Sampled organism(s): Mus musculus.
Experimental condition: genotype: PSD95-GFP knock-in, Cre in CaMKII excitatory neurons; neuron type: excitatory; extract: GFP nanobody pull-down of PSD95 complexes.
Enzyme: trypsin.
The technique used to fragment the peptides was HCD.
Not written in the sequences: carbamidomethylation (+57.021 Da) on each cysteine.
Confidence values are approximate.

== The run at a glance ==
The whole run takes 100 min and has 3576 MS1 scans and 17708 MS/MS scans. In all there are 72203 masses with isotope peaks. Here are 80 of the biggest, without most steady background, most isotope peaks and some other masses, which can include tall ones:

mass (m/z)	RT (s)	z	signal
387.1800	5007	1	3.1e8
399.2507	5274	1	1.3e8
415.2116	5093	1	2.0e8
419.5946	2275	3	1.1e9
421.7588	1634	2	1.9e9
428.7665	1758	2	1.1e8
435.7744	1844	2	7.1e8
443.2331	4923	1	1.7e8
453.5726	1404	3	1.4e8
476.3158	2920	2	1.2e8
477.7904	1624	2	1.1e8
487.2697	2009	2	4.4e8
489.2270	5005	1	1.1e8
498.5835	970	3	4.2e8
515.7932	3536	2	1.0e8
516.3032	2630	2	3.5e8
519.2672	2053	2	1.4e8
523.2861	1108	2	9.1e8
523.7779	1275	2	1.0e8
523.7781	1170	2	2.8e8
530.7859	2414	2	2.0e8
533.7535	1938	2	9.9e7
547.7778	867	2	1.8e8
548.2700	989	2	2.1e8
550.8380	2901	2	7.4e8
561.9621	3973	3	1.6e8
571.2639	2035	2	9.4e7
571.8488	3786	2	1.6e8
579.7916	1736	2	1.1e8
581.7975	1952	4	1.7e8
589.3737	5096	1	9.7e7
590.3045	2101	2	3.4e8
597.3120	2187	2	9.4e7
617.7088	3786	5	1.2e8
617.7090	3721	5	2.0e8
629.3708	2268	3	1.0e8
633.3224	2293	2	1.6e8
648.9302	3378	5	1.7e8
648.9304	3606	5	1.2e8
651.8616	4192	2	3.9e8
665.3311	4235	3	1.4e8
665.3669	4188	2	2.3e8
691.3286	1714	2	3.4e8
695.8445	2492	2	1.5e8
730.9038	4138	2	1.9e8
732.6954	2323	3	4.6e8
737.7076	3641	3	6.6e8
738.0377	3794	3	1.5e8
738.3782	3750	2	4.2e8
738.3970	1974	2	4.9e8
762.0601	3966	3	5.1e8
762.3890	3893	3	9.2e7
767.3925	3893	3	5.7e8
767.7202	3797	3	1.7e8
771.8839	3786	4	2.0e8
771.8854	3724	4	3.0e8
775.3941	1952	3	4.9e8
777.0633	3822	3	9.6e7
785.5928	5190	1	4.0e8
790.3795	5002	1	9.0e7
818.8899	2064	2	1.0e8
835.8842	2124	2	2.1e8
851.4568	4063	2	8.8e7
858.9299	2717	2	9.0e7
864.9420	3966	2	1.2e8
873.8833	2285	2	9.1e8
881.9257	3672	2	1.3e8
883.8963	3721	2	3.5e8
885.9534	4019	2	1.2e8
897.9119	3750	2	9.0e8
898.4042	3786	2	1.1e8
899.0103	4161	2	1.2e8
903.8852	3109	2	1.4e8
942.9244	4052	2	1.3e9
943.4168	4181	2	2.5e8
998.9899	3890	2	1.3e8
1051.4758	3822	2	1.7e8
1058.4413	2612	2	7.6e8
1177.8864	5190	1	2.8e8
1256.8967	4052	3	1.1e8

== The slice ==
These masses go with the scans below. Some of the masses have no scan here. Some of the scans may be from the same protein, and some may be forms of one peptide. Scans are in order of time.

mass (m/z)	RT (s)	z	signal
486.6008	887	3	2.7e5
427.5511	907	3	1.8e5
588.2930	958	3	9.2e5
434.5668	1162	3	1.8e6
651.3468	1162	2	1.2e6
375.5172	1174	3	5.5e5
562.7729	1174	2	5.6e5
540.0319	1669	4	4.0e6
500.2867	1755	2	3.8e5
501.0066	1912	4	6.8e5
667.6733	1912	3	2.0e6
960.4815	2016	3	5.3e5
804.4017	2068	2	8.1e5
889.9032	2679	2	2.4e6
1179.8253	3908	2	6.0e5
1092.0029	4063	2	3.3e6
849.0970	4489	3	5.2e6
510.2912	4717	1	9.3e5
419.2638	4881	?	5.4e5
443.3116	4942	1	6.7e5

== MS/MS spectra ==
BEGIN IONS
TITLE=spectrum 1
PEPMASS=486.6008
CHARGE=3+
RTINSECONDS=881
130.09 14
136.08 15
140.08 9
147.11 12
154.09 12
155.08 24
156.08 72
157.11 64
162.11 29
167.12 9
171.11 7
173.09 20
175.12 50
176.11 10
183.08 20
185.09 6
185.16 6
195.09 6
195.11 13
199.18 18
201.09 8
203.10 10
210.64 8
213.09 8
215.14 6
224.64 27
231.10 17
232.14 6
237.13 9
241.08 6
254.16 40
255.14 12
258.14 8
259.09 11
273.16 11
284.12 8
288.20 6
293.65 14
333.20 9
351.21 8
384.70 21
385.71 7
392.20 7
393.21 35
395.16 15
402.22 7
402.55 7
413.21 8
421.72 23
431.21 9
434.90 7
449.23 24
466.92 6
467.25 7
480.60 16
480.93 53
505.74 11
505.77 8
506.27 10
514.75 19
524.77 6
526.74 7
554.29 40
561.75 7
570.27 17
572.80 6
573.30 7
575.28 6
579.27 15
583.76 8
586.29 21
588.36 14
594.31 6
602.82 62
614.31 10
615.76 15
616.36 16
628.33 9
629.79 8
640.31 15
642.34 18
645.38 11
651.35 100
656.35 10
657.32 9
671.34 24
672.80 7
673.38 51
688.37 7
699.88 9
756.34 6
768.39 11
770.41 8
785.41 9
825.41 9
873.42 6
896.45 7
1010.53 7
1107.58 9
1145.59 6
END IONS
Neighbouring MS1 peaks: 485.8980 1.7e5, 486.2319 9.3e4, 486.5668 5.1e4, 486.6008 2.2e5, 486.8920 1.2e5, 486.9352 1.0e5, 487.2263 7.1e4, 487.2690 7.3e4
Fragment matches: 155.08 (internal-GP), 157.11 (y1-H2O), 167.12 (internal-PP-CO), 175.12 (y1), 176.11 (b3++), 195.11 (internal-PP), 224.64 (b4++), 237.13 (b2-NH3), 254.16 (b2), 273.16 (b5++), 333.20 (b3-H2O), 351.21 (b3), 384.70 (y7-NH3++), 393.21 (y7++), 402.22 (y12+++), 402.55 (y12+++ M+1), 413.21 (y8-NH3++), 421.72 (y8++), 480.60 (prec-H2O+++), 480.93 (prec-NH3+++), 505.77 (y10++), 554.29 (y11++), 588.36 (a6), 594.31 (y12-NH3++), 602.82 (y12++), 614.31 (y5-NH3), 616.36 (b6), 642.34 (b13++), 645.38 (a7), 651.35 (y13++), 656.35 (b7-NH3), 671.34 (y6-NH3), 673.38 (b7), 688.37 (y6), 768.39 (y7-NH3), 785.41 (y7), 825.41 (y8-NH3), 896.45 (y9-NH3), 1010.53 (y10), 1107.58 (y11)
Peptide call: RPPPPAGPGGGWRR - 0.99

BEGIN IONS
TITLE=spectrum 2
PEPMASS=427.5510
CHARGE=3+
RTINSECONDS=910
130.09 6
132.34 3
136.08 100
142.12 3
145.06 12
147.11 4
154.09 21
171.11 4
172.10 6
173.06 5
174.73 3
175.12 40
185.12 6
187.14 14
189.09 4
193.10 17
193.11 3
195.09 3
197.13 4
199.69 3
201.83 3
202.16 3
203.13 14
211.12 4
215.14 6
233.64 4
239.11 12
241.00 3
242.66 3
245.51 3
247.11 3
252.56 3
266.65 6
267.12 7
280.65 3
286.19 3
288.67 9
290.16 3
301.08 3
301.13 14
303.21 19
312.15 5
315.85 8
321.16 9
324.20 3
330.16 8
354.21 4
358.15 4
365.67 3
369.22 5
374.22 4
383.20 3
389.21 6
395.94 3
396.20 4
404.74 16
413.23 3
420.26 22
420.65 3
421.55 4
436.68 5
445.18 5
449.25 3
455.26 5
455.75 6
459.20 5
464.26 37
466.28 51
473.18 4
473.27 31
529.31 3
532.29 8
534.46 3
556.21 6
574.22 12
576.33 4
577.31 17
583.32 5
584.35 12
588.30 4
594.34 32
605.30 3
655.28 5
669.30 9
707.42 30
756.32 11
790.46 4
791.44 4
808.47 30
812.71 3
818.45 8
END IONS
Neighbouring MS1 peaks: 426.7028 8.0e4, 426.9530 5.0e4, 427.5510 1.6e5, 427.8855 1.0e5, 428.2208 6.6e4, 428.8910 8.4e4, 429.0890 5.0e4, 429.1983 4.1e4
Fragment matches: 136.08 (immonium Y), 145.06 (a2), 173.06 (b2), 175.12 (y1), 187.14 (internal-TL-CO), 197.13 (internal-TL-H2O), 211.12 (internal-HT-CO), 215.14 (internal-TL), 233.64 (y3++), 239.11 (internal-HT), 286.19 (y2-NH3), 301.13 (internal-YH), 303.21 (y2), 315.85 (y7+++), 354.21 (y5++), 358.15 (internal-GYH), 389.21 (y9+++), 404.74 (y6++), 421.55 (prec-H2O+++), 445.18 (a4), 449.25 (y3-NH3), 459.20 (internal-GYHT), 464.26 (y7-H2O++), 466.28 (y3), 473.18 (b4), 473.27 (y7++), 556.21 (b5-H2O), 574.22 (b5), 576.33 (y4-H2O), 577.31 (y4-NH3), 594.34 (y4), 669.30 (b6-H2O), 707.42 (y5), 790.46 (y6-H2O), 791.44 (y6-NH3), 808.47 (y6)
Peptide call: DGYHTLQYKR - 0.99

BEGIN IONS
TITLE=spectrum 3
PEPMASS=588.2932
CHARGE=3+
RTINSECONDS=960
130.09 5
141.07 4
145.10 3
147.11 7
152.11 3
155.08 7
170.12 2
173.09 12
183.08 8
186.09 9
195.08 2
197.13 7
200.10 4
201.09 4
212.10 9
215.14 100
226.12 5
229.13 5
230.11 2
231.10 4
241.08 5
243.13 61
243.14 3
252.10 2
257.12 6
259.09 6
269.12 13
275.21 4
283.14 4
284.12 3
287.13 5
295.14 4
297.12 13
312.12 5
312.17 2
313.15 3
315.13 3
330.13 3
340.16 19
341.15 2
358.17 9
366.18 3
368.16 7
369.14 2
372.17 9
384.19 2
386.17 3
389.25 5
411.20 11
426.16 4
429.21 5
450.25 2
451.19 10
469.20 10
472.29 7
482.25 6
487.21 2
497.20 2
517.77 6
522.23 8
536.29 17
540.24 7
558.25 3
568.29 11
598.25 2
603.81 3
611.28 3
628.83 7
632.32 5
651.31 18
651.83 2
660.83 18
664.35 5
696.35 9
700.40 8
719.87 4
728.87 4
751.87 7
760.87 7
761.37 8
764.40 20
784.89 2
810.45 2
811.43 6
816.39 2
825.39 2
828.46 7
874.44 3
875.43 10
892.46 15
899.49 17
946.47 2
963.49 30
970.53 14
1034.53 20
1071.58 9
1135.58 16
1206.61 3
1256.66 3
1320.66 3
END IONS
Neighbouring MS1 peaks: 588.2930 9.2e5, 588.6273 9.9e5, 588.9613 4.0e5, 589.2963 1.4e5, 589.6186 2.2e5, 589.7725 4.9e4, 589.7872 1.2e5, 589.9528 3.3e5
Fragment matches: 130.09 (y1-NH3), 147.11 (y1), 186.09 (internal-AGG), 212.10 (internal-GAT-H2O), 215.14 (a2), 230.11 (internal-GAT), 243.13 (b2), 257.12 (internal-AGGA), 269.12 (internal-SAQ-H2O), 275.21 (y2), 287.13 (internal-SAQ), 312.12 (internal-EEA-H2O), 315.13 (internal-EAGG), 330.13 (internal-EEA), 372.17 (b3), 389.25 (y3), 517.77 (y9++), 568.29 (y10++), 603.81 (y11++), 632.32 (y12++), 651.83 (y13-H2O++), 660.83 (y13++), 696.35 (y14++), 751.87 (y15-H2O++), 760.87 (y15++), 761.37 (y15++ M+1), 825.39 (y16++), 1034.53 (y9), 1135.58 (y10), 1206.61 (y11), 1320.66 (y13)
Peptide call: LEEAGGATSAQVEMNKK - 0.70 / LEEAGGATASQVEMNKK - 0.25
These differ by one swap of neighbours.

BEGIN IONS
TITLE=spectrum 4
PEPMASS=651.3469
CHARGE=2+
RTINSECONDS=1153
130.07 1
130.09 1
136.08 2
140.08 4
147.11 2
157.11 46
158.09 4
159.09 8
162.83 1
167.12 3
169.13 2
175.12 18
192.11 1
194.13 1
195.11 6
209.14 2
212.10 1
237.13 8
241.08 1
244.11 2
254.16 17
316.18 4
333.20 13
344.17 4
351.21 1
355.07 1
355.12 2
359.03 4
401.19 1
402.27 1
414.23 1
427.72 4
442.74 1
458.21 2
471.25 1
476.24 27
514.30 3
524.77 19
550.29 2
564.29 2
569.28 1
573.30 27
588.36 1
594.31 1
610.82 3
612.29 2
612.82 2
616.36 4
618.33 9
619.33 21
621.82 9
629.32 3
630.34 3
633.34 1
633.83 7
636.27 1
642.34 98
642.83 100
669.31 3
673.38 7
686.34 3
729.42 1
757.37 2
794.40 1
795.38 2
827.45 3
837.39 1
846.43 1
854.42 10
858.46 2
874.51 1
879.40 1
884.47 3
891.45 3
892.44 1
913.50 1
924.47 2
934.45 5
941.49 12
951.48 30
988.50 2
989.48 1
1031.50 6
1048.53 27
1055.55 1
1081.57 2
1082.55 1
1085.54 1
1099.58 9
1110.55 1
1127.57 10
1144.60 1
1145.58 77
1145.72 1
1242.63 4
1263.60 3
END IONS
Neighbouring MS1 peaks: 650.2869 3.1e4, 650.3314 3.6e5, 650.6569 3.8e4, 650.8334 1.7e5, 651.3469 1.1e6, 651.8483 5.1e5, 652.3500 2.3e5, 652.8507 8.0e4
Against scan 1, this peptide measures about 156.10 Da lighter. Shared peaks include that scan's b2, b3, b6, b7 and y1. Shifted by that mass, divided by the ion's charge: that scan's b13++ to 564.29 (b12++ here), y7 to 629.32 (y6 here), y10 to 854.42 (y9 here), y10++ to 427.72 (y9++ here), y11 to 951.48 (y10 here).
Fragment matches: 157.11 (y1-H2O), 158.09 (y1-NH3), 159.09 (immonium W), 167.12 (internal-PP-CO), 175.12 (y1), 195.11 (internal-PP), 212.10 (internal-GPG), 237.13 (b2-NH3), 244.11 (internal-GW), 254.16 (b2), 333.20 (b3-H2O), 344.17 (y2-NH3), 351.21 (b3), 401.19 (y3-NH3), 414.23 (b9++), 427.72 (y9++), 442.74 (b10++), 458.21 (y4-NH3), 471.25 (b11++), 476.24 (y10++), 524.77 (y11++), 564.29 (b12++), 573.30 (y12++), 588.36 (a6), 612.29 (y6-NH3), 616.36 (b6), 629.32 (y6), 642.34 (prec-H2O++), 642.83 (prec-NH3++), 669.31 (y7-NH3), 673.38 (b7), 686.34 (y7), 757.37 (y8), 827.45 (b9), 854.42 (y9), 884.47 (b10), 913.50 (a11), 924.47 (b11-NH3), 934.45 (y10-NH3), 941.49 (b11), 951.48 (y10), 1031.50 (y11-NH3), 1048.53 (y11), 1099.58 (a12), 1110.55 (b12-NH3), 1127.57 (b12), 1145.58 (y12)
Peptide call: RPPPPAGPGGGWR - 0.99

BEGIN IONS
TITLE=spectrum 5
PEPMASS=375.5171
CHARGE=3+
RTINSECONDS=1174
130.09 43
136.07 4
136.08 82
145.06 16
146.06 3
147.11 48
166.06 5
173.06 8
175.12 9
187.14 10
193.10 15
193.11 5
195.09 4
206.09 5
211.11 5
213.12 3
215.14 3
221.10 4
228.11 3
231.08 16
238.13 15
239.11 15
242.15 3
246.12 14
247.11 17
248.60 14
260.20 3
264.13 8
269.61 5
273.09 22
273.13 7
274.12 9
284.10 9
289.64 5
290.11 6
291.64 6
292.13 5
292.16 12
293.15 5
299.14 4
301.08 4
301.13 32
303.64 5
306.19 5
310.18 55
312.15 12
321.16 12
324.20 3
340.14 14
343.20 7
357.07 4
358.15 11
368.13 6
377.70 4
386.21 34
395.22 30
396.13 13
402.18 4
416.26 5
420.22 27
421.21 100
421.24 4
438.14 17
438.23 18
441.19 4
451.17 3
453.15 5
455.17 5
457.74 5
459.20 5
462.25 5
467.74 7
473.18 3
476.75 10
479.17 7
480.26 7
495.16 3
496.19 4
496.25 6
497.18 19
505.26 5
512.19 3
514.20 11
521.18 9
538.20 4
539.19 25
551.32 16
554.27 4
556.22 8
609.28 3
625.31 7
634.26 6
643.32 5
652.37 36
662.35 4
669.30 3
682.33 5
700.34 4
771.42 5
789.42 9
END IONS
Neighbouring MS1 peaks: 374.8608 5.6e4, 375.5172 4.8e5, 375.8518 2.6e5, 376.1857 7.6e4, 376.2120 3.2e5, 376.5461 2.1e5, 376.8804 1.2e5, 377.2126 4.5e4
Relative to scan 2, this peptide measures about 156.10 Da lighter. Shared peaks include that scan's b2 and b4. Shifted by that mass: scan 2's y2 to 147.11 (y1 here), y3 to 310.18 (y2 here), y4 to 438.23 (y3 here), y5 to 551.32 (y4 here), y6 to 652.37 (y5 here).
Fragment matches: 130.09 (y1-NH3), 136.08 (immonium Y), 145.06 (a2), 147.11 (y1), 173.06 (b2), 187.14 (internal-TL-CO), 211.11 (y3-NH3++), 215.14 (internal-TL), 221.10 (internal-HT-H2O), 239.11 (internal-HT), 242.15 (internal-LQ), 264.13 (internal-QY-CO), 273.13 (internal-YH-CO), 292.13 (internal-QY), 292.16 (y2-H2O), 293.15 (y2-NH3), 301.13 (internal-YH), 310.18 (y2), 343.20 (internal-TLQ), 358.15 (internal-GYH), 386.21 (y6-H2O++), 395.22 (y6++), 402.18 (internal-YHT), 420.22 (y3-H2O), 421.21 (y3-NH3), 438.23 (y3), 455.17 (b4-H2O), 459.20 (internal-GYHT), 467.74 (y7-H2O++), 473.18 (b4), 476.75 (y7++), 480.26 (internal-HTLQ), 496.25 (y8-H2O++), 505.26 (y8++), 551.32 (y4), 556.22 (b5-H2O), 652.37 (y5), 669.30 (b6-H2O), 771.42 (y6-H2O), 789.42 (y6)
Peptide call: DGYHTLQYK - 0.99

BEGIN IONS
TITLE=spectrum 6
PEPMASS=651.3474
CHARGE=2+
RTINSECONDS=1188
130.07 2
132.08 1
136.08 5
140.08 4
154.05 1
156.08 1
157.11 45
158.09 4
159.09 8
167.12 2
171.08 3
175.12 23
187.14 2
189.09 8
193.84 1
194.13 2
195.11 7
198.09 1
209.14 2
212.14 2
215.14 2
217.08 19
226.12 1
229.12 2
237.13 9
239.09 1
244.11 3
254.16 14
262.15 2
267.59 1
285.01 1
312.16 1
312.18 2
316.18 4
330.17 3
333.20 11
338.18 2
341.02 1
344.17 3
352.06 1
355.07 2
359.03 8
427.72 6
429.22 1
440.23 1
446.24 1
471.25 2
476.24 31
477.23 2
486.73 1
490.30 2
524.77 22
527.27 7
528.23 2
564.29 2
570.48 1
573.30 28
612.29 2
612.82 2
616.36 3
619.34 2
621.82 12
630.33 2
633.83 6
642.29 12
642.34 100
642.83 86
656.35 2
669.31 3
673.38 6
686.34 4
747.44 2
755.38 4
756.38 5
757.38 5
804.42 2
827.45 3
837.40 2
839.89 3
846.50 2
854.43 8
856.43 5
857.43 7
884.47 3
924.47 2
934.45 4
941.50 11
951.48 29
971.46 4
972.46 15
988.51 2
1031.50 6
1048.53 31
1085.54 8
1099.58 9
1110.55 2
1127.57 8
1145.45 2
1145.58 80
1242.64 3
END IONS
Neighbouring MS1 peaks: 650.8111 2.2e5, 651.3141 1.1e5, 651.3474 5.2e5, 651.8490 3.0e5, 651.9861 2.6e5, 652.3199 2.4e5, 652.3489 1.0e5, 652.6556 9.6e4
The same precursor as scan 4. Shared peaks include scan 4's y9, y9++, y10, y10++, y11, y11++, y12 and y12++.
Fragment matches: 157.11 (y1-H2O), 158.09 (y1-NH3), 159.09 (immonium W), 167.12 (internal-PP-CO), 175.12 (y1), 195.11 (internal-PP), 226.12 (internal-PAG), 237.13 (b2-NH3), 244.11 (internal-GW), 254.16 (b2), 333.20 (b3-H2O), 344.17 (y2-NH3), 427.72 (y9++), 471.25 (b11++), 476.24 (y10++), 524.77 (y11++), 564.29 (b12++), 573.30 (y12++), 612.29 (y6-NH3), 616.36 (b6), 642.34 (prec-H2O++), 642.83 (prec-NH3++), 656.35 (b7-NH3), 669.31 (y7-NH3), 673.38 (b7), 686.34 (y7), 757.38 (y8), 827.45 (b9), 837.40 (y9-NH3), 854.43 (y9), 884.47 (b10), 924.47 (b11-NH3), 934.45 (y10-NH3), 941.50 (b11), 951.48 (y10), 1031.50 (y11-NH3), 1048.53 (y11), 1099.58 (a12), 1110.55 (b12-NH3), 1127.57 (b12), 1145.58 (y12)
Peptide call: RPPPPAGPGGGWR - 0.99
Likely co-fragmented peptide: SELDTIDSQHR (2+, m/z 650.81): 217.08 (b2), 312.18 (y2), 330.17 (b3), 440.23 (y3), 527.27 (y4), 642.29 (y5), 755.38 (y6), 856.43 (y7), 971.46 (y8)

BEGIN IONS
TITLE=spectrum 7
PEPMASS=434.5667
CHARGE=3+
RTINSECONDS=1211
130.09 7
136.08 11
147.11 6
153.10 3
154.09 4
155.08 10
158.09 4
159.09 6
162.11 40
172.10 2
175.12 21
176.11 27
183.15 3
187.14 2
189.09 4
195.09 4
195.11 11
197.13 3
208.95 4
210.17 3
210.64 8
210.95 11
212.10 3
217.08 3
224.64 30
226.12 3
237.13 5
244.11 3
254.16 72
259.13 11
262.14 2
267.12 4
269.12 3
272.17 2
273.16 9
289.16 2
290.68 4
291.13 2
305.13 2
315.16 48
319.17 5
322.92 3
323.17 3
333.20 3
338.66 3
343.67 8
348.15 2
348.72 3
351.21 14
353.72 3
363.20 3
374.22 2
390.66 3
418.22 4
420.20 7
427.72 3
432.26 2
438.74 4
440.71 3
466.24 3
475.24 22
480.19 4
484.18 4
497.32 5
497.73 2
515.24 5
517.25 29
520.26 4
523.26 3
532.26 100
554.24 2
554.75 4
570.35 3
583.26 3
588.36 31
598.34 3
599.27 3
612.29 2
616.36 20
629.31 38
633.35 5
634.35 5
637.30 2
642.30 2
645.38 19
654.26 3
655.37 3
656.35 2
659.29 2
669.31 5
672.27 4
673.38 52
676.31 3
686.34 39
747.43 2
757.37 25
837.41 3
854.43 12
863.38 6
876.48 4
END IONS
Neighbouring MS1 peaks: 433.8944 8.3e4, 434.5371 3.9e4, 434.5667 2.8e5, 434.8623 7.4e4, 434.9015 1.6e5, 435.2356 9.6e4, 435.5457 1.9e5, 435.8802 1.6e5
The same neutral mass as scan 4, in a different charge state. The peaks in common include scan 4's b6, b7, y1, y6, y7, y8, y9 and y9++.
Fragment matches: 155.08 (internal-GP), 158.09 (y1-NH3), 159.09 (immonium W), 175.12 (y1), 176.11 (b3++), 195.11 (internal-PP), 212.10 (internal-GPG), 224.64 (b4++), 226.12 (internal-PAG), 237.13 (b2-NH3), 244.11 (internal-GW), 254.16 (b2), 269.12 (internal-GPGG), 273.16 (b5++), 315.16 (y6++), 323.17 (internal-PPAG), 333.20 (b3-H2O), 343.67 (y7++), 351.21 (b3), 363.20 (internal-PPPA), 418.22 (y3), 427.72 (y9++), 475.24 (y4), 515.24 (y5-NH3), 532.26 (y5), 588.36 (a6), 598.34 (b6-H2O), 612.29 (y6-NH3), 616.36 (b6), 629.31 (y6), 645.38 (a7), 655.37 (b7-H2O), 656.35 (b7-NH3), 669.31 (y7-NH3), 673.38 (b7), 686.34 (y7), 757.37 (y8), 854.43 (y9)
Peptide call: RPPPPAGPGGGWR - 0.99

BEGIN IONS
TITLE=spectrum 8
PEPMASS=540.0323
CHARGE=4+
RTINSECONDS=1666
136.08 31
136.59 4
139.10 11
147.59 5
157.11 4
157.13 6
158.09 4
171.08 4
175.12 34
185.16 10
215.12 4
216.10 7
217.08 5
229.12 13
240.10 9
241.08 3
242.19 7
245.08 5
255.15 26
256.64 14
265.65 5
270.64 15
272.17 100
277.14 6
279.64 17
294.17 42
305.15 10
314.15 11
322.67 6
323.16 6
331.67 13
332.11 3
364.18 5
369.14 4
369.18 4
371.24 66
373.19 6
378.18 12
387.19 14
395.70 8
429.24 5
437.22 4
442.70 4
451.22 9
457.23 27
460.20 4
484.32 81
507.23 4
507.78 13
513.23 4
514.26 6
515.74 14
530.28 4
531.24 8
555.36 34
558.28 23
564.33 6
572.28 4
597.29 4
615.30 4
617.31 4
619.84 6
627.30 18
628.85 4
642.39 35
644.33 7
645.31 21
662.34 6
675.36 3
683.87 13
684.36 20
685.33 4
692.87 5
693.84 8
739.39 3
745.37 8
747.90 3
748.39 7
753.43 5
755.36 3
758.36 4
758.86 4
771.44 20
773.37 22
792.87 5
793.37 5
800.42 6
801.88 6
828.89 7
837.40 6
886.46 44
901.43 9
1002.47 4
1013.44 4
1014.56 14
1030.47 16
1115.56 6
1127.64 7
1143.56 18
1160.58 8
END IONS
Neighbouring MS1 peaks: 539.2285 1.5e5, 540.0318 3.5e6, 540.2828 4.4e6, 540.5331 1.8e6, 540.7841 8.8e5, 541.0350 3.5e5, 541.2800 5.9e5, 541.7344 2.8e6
Fragment matches: 136.08 (immonium Y), 136.59 (y2++), 147.59 (b2++), 157.11 (y1-H2O), 158.09 (y1-NH3), 175.12 (y1), 216.10 (internal-SQ), 217.08 (internal-ES), 229.12 (b3++), 242.19 (internal-LK), 245.08 (internal-DE), 255.15 (y2-NH3), 270.64 (b4-H2O++), 272.17 (y2), 277.14 (b2-NH3), 279.64 (b4++), 294.17 (b2), 314.15 (b5-H2O++), 323.16 (b5++), 332.11 (internal-DES), 371.24 (y3), 378.18 (b6-H2O++), 387.19 (b6++), 429.24 (a3), 442.70 (b7-NH3++), 451.22 (b7++), 457.23 (b3), 460.20 (internal-KDES), 484.32 (y4), 507.23 (b8-NH3++), 507.78 (y9++), 515.74 (b8++), 530.28 (a4), 555.36 (y5), 558.28 (b4), 564.33 (y10++), 572.28 (b9++), 617.31 (a5), 619.84 (y11-H2O++), 627.30 (b5-H2O), 628.85 (y11++), 642.39 (y6), 645.31 (b5), 683.87 (y12-H2O++), 684.36 (y12-NH3++), 685.33 (b11-NH3++), 692.87 (y12++), 693.84 (b11++), 745.37 (a6), 747.90 (y13-H2O++), 748.39 (y13-NH3++), 753.43 (y7-H2O), 755.36 (b6-H2O), 758.36 (b12++), 758.86 (b12++ M+1), 771.44 (y7), 773.37 (b6), 792.87 (b13-H2O++), 793.37 (b13-H2O++ M+1), 800.42 (y14++), 801.88 (b13++), 828.89 (b14-NH3++), 837.40 (b14++), 886.46 (y8), 901.43 (b7), 1002.47 (a8), 1013.44 (b8-NH3), 1014.56 (y9), 1030.47 (b8), 1115.56 (a9), 1127.64 (y10), 1143.56 (b9)
Peptide call: RHYTSQQELKDESALVPR - 0.99

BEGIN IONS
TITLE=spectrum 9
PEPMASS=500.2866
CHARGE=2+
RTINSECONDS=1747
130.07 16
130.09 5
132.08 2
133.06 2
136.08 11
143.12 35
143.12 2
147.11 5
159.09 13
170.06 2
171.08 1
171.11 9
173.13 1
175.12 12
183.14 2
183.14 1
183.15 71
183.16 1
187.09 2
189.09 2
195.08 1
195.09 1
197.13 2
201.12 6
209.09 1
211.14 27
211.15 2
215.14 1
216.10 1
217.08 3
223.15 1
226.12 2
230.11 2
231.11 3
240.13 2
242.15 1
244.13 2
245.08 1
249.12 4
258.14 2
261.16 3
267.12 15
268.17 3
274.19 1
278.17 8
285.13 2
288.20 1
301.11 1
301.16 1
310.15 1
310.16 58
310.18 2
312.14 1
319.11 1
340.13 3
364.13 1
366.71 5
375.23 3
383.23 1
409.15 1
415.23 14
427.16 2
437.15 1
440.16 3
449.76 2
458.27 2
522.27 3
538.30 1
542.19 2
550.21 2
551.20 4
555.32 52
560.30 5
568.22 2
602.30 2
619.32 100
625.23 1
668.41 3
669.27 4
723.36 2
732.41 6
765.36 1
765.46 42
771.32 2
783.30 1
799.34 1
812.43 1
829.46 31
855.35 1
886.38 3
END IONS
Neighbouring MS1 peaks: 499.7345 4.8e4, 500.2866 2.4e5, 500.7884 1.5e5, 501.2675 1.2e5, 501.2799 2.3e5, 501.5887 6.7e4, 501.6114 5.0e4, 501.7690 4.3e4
Fragment matches: 143.12 (a2), 171.11 (b2), 173.13 (internal-TV-CO), 175.12 (y1), 183.15 (internal-PL-CO), 197.13 (internal-VP), 201.12 (internal-TV), 211.14 (internal-PL), 268.17 (b3), 274.19 (y2), 278.17 (y5-CH4SO++), 301.16 (y5-H2O++), 310.16 (y5++), 366.71 (y6++), 375.23 (y3), 383.23 (y7-CH4SO++), 415.23 (y7++), 458.27 (y4-CH4SO), 522.27 (y4), 555.32 (y5-CH4SO), 602.30 (y5-NH3), 619.32 (y5), 668.41 (y6-CH4SO), 732.41 (y6), 765.46 (y7-CH4SO), 812.43 (y7-NH3), 829.46 (y7)
Peptide call: AVPLPM[Oxidation]TVR - 0.99

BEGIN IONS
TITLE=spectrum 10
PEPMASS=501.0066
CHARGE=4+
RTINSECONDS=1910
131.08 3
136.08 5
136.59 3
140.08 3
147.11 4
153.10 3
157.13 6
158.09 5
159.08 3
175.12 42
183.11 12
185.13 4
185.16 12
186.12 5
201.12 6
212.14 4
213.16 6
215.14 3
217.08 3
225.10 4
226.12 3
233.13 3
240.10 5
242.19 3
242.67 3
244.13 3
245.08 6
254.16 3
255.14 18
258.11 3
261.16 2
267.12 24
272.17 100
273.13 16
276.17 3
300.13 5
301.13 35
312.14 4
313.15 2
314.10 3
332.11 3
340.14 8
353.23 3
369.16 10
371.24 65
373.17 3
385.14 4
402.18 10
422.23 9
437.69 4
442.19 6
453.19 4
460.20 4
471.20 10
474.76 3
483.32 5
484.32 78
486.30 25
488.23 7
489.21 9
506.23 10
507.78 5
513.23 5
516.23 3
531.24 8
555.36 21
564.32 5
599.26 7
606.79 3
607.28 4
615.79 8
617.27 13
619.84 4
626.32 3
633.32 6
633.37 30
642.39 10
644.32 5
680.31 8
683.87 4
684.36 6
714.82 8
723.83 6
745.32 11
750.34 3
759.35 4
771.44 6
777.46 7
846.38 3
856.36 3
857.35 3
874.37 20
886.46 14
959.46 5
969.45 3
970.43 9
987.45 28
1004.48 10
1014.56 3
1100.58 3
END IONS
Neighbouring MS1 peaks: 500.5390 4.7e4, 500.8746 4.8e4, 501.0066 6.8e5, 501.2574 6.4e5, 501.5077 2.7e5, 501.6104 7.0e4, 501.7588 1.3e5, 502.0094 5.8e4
Against scan 8, the neutral mass is about 156.10 Da lighter. Recurring here: that scan's y4, y5, y6, y7, y8, y9, y9++ and y10++. Shifted by that mass: that scan's b3 to 301.13 (b2 here), b4 to 402.18 (b3 here), b5 to 489.21 (b4 here), b6 to 617.27 (b5 here), b7 to 745.32 (b6 here).
Fragment matches: 131.08 (internal-SA-CO), 136.08 (immonium Y), 136.59 (y2++), 157.13 (internal-AL-CO), 158.09 (y1-NH3), 159.08 (internal-SA), 175.12 (y1), 185.13 (internal-AL), 185.16 (internal-LV-CO), 186.12 (y3++), 213.16 (internal-LV), 217.08 (internal-ES), 240.10 (internal-QE-H2O), 242.19 (internal-LK), 242.67 (y4++), 244.13 (internal-KD), 245.08 (internal-DE), 254.16 (y2-H2O), 255.14 (y2-NH3), 258.11 (internal-QE), 272.17 (y2), 273.13 (a2), 300.13 (b5-H2O++), 301.13 (b2), 314.10 (internal-DES-H2O), 332.11 (internal-DES), 353.23 (y3-H2O), 371.24 (y3), 373.17 (b6++), 402.18 (b3), 437.69 (b7++), 460.20 (internal-KDES), 471.20 (b4-H2O), 484.32 (y4), 489.21 (b4), 507.78 (y9++), 555.36 (y5), 564.32 (y10++), 599.26 (b5-H2O), 606.79 (b10-H2O++), 607.28 (b10-NH3++), 615.79 (b10++), 617.27 (b5), 619.84 (y11-H2O++), 642.39 (y6), 680.31 (b11++), 683.87 (y12-H2O++), 684.36 (y12-NH3++), 714.82 (b12-H2O++), 723.83 (b12++), 745.32 (b6), 750.34 (b13-H2O++), 759.35 (b13++), 771.44 (y7), 846.38 (a7), 856.36 (b7-H2O), 857.35 (b7-NH3), 874.37 (b7), 886.46 (y8), 959.46 (a8), 969.45 (b8-H2O), 970.43 (b8-NH3), 987.45 (b8), 1014.56 (y9)
Peptide call: HYTSQQELKDESALVPR - 0.99

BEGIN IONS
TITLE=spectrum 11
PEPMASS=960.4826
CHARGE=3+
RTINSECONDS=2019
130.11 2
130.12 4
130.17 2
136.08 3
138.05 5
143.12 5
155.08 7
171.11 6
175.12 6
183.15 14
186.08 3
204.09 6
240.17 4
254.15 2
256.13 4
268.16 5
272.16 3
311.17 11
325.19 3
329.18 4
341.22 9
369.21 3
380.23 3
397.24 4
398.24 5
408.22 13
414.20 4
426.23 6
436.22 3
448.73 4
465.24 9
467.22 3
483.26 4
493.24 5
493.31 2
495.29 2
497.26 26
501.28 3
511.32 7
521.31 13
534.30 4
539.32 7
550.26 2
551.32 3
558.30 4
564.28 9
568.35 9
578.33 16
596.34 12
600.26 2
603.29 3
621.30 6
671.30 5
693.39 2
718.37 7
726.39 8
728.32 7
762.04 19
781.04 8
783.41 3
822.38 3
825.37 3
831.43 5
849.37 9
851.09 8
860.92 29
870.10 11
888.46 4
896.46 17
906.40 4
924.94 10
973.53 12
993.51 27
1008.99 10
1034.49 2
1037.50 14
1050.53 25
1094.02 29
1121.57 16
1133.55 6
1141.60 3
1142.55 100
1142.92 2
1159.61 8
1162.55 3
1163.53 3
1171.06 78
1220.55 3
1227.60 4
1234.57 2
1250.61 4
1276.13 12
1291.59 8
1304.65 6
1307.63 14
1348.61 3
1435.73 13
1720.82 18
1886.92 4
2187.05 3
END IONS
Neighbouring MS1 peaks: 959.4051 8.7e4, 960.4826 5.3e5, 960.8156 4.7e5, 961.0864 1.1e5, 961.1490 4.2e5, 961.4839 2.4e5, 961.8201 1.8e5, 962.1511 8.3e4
Fragment matches: 143.12 (a2), 155.08 (internal-GP), 171.11 (b2), 175.12 (y1), 254.15 (b3-H2O), 256.13 (internal-TGP), 268.16 (internal-GPI), 272.16 (b3), 311.17 (b4-H2O), 325.19 (internal-GPIG), 329.18 (b4), 369.21 (internal-LTGP), 398.24 (a5), 408.22 (b5-H2O), 414.20 (internal-P[Oxidation]GDK), 426.23 (b5), 436.22 (internal-PP[Oxidation]GPA), 448.73 (y10++), 467.22 (internal-P[Oxidation]GPAGA), 493.24 (internal-PP[Oxidation]GPAG), 497.26 (y11++), 501.28 (y5), 511.32 (a6), 521.31 (b6-H2O), 539.32 (b6), 558.30 (y6), 568.35 (a7), 578.33 (b7-H2O), 596.34 (b7), 600.26 (internal-P[Oxidation]GDKGE), 693.39 (b8), 718.37 (y16++), 860.92 (y19++), 870.10 (y30+++), 896.46 (y10), 924.94 (y21++), 993.51 (y11), 1008.99 (y23++), 1037.50 (y24++), 1050.53 (y12), 1094.02 (y25++), 1121.57 (y13), 1133.55 (y26-H2O++), 1141.60 (b14-H2O), 1142.55 (y26++), 1159.61 (b14), 1162.55 (y27-NH3++), 1171.06 (y27++), 1227.60 (y28++), 1250.61 (y14), 1276.13 (y29++), 1304.65 (y30++), 1307.63 (y15), 1435.73 (y16), 1720.82 (y19), 1886.92 (b22), 2187.05 (y25)
Peptide call: GLTGPIGPP[Oxidation]GPAGAP[Oxidation]GDKGEAGPSGPPGPTGAR - 0.75

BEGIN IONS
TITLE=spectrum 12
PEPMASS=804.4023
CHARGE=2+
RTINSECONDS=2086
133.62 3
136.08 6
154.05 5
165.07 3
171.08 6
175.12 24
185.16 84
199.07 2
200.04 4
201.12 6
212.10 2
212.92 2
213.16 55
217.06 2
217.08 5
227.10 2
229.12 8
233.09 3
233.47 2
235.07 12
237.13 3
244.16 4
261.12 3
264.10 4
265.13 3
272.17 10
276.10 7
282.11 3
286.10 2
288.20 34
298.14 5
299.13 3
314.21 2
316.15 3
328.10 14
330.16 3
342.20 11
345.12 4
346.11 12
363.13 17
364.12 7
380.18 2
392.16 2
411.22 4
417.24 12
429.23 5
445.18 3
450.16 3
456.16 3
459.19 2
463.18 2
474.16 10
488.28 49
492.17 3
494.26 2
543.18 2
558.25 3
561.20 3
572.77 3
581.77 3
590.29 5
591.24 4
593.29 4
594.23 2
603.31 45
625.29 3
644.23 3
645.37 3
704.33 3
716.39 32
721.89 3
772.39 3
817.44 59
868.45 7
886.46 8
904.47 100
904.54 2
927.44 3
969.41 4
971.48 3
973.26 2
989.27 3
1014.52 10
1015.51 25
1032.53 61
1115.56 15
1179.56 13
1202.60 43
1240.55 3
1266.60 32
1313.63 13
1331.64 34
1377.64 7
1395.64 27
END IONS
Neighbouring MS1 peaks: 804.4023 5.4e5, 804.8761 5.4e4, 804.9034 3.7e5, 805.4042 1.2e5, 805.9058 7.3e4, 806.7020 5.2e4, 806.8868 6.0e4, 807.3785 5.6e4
Fragment matches: 175.12 (y1), 201.12 (internal-VE-CO), 229.12 (internal-VE), 276.10 (internal-M[Oxidation]Q), 288.20 (y2), 330.16 (internal-VET), 345.12 (internal-M[Oxidation]QS-H2O), 363.13 (internal-M[Oxidation]QS), 411.22 (b4-H2O), 417.24 (y3), 429.23 (b4), 488.28 (y4), 558.25 (b5-H2O), 581.77 (y10-NH3++), 590.29 (y10++), 603.31 (y5), 704.33 (b6), 716.39 (y6), 817.44 (y7), 886.46 (y8-H2O), 904.47 (y8), 1014.52 (y9-H2O), 1015.51 (y9-NH3), 1032.53 (y9), 1115.56 (y10-CH4SO), 1179.56 (y10)
Peptide call: VVETM[Oxidation]QSTLDAEIR - 0.98

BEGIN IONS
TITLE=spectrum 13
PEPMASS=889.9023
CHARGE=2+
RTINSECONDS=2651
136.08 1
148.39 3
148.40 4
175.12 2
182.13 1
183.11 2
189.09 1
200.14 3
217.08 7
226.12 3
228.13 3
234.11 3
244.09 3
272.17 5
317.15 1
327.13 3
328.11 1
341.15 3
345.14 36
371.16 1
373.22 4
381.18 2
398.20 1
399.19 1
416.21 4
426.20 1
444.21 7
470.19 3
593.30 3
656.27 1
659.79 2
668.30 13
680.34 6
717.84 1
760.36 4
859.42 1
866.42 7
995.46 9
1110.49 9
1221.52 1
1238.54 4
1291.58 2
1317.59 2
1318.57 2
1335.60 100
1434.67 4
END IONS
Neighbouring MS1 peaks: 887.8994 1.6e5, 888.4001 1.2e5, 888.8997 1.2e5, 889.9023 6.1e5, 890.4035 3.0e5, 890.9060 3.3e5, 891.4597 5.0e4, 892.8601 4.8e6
Fragment matches: 136.08 (immonium Y), 175.12 (y1), 189.09 (a2), 200.14 (internal-QV-CO), 217.08 (b2), 226.12 (internal-PQ), 228.13 (internal-QV), 244.09 (internal-DQ), 272.17 (y2), 317.15 (a3), 327.13 (b3-H2O), 328.11 (b3-NH3), 341.15 (internal-PQD), 345.14 (b3), 373.22 (y3), 416.21 (a4), 426.20 (b4-H2O), 444.21 (b4), 470.19 (internal-PQDE), 593.30 (y5), 656.27 (internal-PQDEW), 659.79 (y11-NH3++), 668.30 (y11++), 680.34 (y6), 717.84 (y12++), 866.42 (y7), 995.46 (y8), 1110.49 (y9), 1221.52 (y10-NH3), 1238.54 (y10), 1317.59 (y11-H2O), 1318.57 (y11-NH3), 1335.60 (y11), 1434.67 (y12)
Peptide call: TDQVPQDEWSGYTPR - 0.99

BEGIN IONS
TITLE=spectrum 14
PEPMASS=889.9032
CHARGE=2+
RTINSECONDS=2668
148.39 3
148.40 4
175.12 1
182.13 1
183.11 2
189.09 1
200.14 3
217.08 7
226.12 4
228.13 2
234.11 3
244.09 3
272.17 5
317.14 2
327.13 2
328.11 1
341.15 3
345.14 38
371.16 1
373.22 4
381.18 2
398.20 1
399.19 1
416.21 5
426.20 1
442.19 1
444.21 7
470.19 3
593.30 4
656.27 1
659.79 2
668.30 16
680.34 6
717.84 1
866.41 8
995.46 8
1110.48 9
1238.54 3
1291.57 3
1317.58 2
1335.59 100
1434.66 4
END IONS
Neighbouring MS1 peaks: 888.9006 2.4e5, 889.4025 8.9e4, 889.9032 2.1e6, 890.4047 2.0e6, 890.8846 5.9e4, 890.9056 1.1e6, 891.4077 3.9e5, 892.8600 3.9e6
The same precursor as scan 13 and at about the same time. Recurring here: scan 13's y7, y8, y9, y10, y11, y11++, y12 and y12++.
Fragment matches: 175.12 (y1), 189.09 (a2), 200.14 (internal-QV-CO), 217.08 (b2), 226.12 (internal-PQ), 228.13 (internal-QV), 244.09 (internal-DQ), 272.17 (y2), 317.14 (a3), 327.13 (b3-H2O), 328.11 (b3-NH3), 341.15 (internal-PQD), 345.14 (b3), 373.22 (y3), 416.21 (a4), 426.20 (b4-H2O), 444.21 (b4), 470.19 (internal-PQDE), 593.30 (y5), 656.27 (internal-PQDEW), 659.79 (y11-NH3++), 668.30 (y11++), 680.34 (y6), 717.84 (y12++), 866.41 (y7), 995.46 (y8), 1110.48 (y9), 1238.54 (y10), 1317.58 (y11-H2O), 1335.59 (y11), 1434.66 (y12)
Peptide call: TDQVPQDEWSGYTPR - 0.99

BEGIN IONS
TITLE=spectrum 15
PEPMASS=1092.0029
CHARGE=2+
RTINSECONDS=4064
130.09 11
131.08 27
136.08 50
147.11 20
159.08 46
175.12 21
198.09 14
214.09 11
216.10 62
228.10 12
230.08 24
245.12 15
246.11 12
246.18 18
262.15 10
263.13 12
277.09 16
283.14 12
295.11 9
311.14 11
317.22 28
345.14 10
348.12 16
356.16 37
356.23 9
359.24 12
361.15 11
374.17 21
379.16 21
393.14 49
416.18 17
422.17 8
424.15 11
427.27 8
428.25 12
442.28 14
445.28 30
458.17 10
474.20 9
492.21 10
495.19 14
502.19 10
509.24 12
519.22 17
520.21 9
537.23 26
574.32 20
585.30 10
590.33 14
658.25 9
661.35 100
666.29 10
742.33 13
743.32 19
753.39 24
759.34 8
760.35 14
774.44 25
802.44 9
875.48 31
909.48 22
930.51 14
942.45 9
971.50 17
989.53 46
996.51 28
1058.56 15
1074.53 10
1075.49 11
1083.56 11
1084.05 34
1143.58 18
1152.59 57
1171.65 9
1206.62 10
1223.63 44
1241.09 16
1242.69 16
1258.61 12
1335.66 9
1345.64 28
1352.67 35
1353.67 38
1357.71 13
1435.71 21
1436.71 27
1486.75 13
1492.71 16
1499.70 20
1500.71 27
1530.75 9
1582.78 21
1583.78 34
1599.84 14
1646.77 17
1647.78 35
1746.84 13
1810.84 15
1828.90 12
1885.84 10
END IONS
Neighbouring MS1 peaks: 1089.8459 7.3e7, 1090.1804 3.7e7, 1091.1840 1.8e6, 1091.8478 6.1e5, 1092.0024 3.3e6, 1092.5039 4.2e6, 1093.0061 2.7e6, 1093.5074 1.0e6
Fragment matches: 130.09 (y1-NH3), 131.08 (a2), 136.08 (immonium Y), 147.11 (y1), 159.08 (b2), 198.09 (internal-SQ-H2O), 216.10 (internal-SQ), 228.10 (b3-H2O), 246.11 (b3), 246.18 (y2), 277.09 (internal-M[Oxidation]E), 283.14 (internal-YF-CO), 295.11 (internal-FM[Oxidation]), 311.14 (internal-YF), 317.22 (y3), 345.14 (internal-SEQ), 348.12 (internal-M[Oxidation]EA), 356.16 (b4-H2O), 361.15 (internal-SQY-H2O), 374.17 (b4), 379.16 (internal-SQY), 416.18 (internal-SEQA), 424.15 (internal-FM[Oxidation]E), 427.27 (y4-H2O), 428.25 (y4-NH3), 445.28 (y4), 458.17 (internal-YFM[Oxidation]), 495.19 (internal-FM[Oxidation]EA), 509.24 (a5), 519.22 (b5-H2O), 520.21 (b5-NH3), 537.23 (b5), 574.32 (y5), 661.35 (y6), 666.29 (b6-H2O), 774.44 (y7), 875.48 (y8), 989.53 (y9), 1152.59 (y10), 1223.63 (y11), 1352.67 (y12), 1353.67 (y12 M+1), 1435.71 (y13-CH4SO), 1436.71 (y13-CH4SO M+1), 1499.70 (y13), 1500.71 (y13 M+1), 1582.78 (y14-CH4SO), 1583.78 (y14-CH4SO M+1), 1646.77 (y14)
Peptide call: SASQYFM[Oxidation]EAYNTISEQAVK - 0.99

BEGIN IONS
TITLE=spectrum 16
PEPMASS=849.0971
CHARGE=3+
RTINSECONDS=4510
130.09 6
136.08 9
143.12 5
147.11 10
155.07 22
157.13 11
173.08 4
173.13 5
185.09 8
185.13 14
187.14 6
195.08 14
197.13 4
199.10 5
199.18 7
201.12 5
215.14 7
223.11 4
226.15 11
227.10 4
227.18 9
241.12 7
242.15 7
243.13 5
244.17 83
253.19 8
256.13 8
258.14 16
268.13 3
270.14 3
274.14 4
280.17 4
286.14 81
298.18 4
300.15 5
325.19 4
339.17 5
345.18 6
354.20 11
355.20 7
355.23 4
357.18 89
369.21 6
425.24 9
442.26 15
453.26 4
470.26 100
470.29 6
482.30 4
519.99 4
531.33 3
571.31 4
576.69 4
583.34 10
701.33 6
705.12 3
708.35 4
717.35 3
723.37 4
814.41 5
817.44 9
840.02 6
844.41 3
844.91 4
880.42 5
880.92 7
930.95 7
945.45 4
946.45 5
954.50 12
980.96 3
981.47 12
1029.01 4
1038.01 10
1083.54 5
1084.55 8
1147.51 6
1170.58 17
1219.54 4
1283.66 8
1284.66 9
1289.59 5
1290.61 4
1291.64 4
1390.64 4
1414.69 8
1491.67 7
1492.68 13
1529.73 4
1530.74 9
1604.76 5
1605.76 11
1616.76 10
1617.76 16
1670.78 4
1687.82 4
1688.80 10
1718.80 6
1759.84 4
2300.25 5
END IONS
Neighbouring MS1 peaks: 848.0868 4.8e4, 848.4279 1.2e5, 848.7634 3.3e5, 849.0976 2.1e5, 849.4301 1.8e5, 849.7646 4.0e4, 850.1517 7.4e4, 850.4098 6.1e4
Fragment matches: nothing assigned
Peptide call: unknown
Part of the spectrum fits: DGIAIITTAASDMLSEHSFIPEPK (3+, m/z 848.43): 147.11 (y1), 244.17 (y2), 286.14 (b3), 357.18 (b4), 470.26 (b5), 583.34 (b6), 817.44 (y7), 954.50 (y8), 1083.54 (y9), 1170.58 (y10), 1283.66 (y11), 1414.69 (y12), 1529.73 (y13), 1616.76 (y14)

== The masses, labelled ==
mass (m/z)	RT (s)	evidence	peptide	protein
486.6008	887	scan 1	RPPPPAGPGGGWRR	Iqsec2
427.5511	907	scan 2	DGYHTLQYKR	Dlgap1
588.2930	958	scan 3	LEEAGGATSAQVEMNKK (uncertain)	Myh8, if the peptide is right
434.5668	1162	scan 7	RPPPPAGPGGGWR	Iqsec2
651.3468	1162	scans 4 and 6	RPPPPAGPGGGWR	Iqsec2
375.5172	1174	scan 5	DGYHTLQYK	Dlgap1
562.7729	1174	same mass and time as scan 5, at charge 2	DGYHTLQYK	Dlgap1
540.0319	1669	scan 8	RHYTSQQELKDESALVPR	Dlgap1
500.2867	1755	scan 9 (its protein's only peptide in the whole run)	AVPLPM[Oxidation]TVR	Phyhipl (or a close relative) (rests on one peptide)
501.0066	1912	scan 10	HYTSQQELKDESALVPR	Dlgap1
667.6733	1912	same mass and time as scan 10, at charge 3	HYTSQQELKDESALVPR	Dlgap1
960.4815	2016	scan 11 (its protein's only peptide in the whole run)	GLTGPIGPP[Oxidation]GPAGAP[Oxidation]GDKGEAGPSGPPGPTGAR (uncertain)	Col1a1, if the peptide is right (rests on one peptide)
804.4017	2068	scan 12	VVETM[Oxidation]QSTLDAEIR	Myh8
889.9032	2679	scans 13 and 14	TDQVPQDEWSGYTPR	a variant or close relative of Dlgap1
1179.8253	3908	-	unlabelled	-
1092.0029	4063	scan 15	SASQYFM[Oxidation]EAYNTISEQAVK	Dlgap1
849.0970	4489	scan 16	unlabelled	-
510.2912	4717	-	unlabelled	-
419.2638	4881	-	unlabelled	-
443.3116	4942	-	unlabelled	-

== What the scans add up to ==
- Scans 1, 4, 6 and 7: 2 peptides of IQ motif and Sec7 domain 2 (Iqsec2, A0A9L6KDT1). These scans cover residues 22-35 of its 1532 residues.
- Scans 2, 5, 8, 10, 13, 14 and 15: 6 peptides of Disks large-associated protein 1 (Dlgap1, Q9D415) or of its close relatives.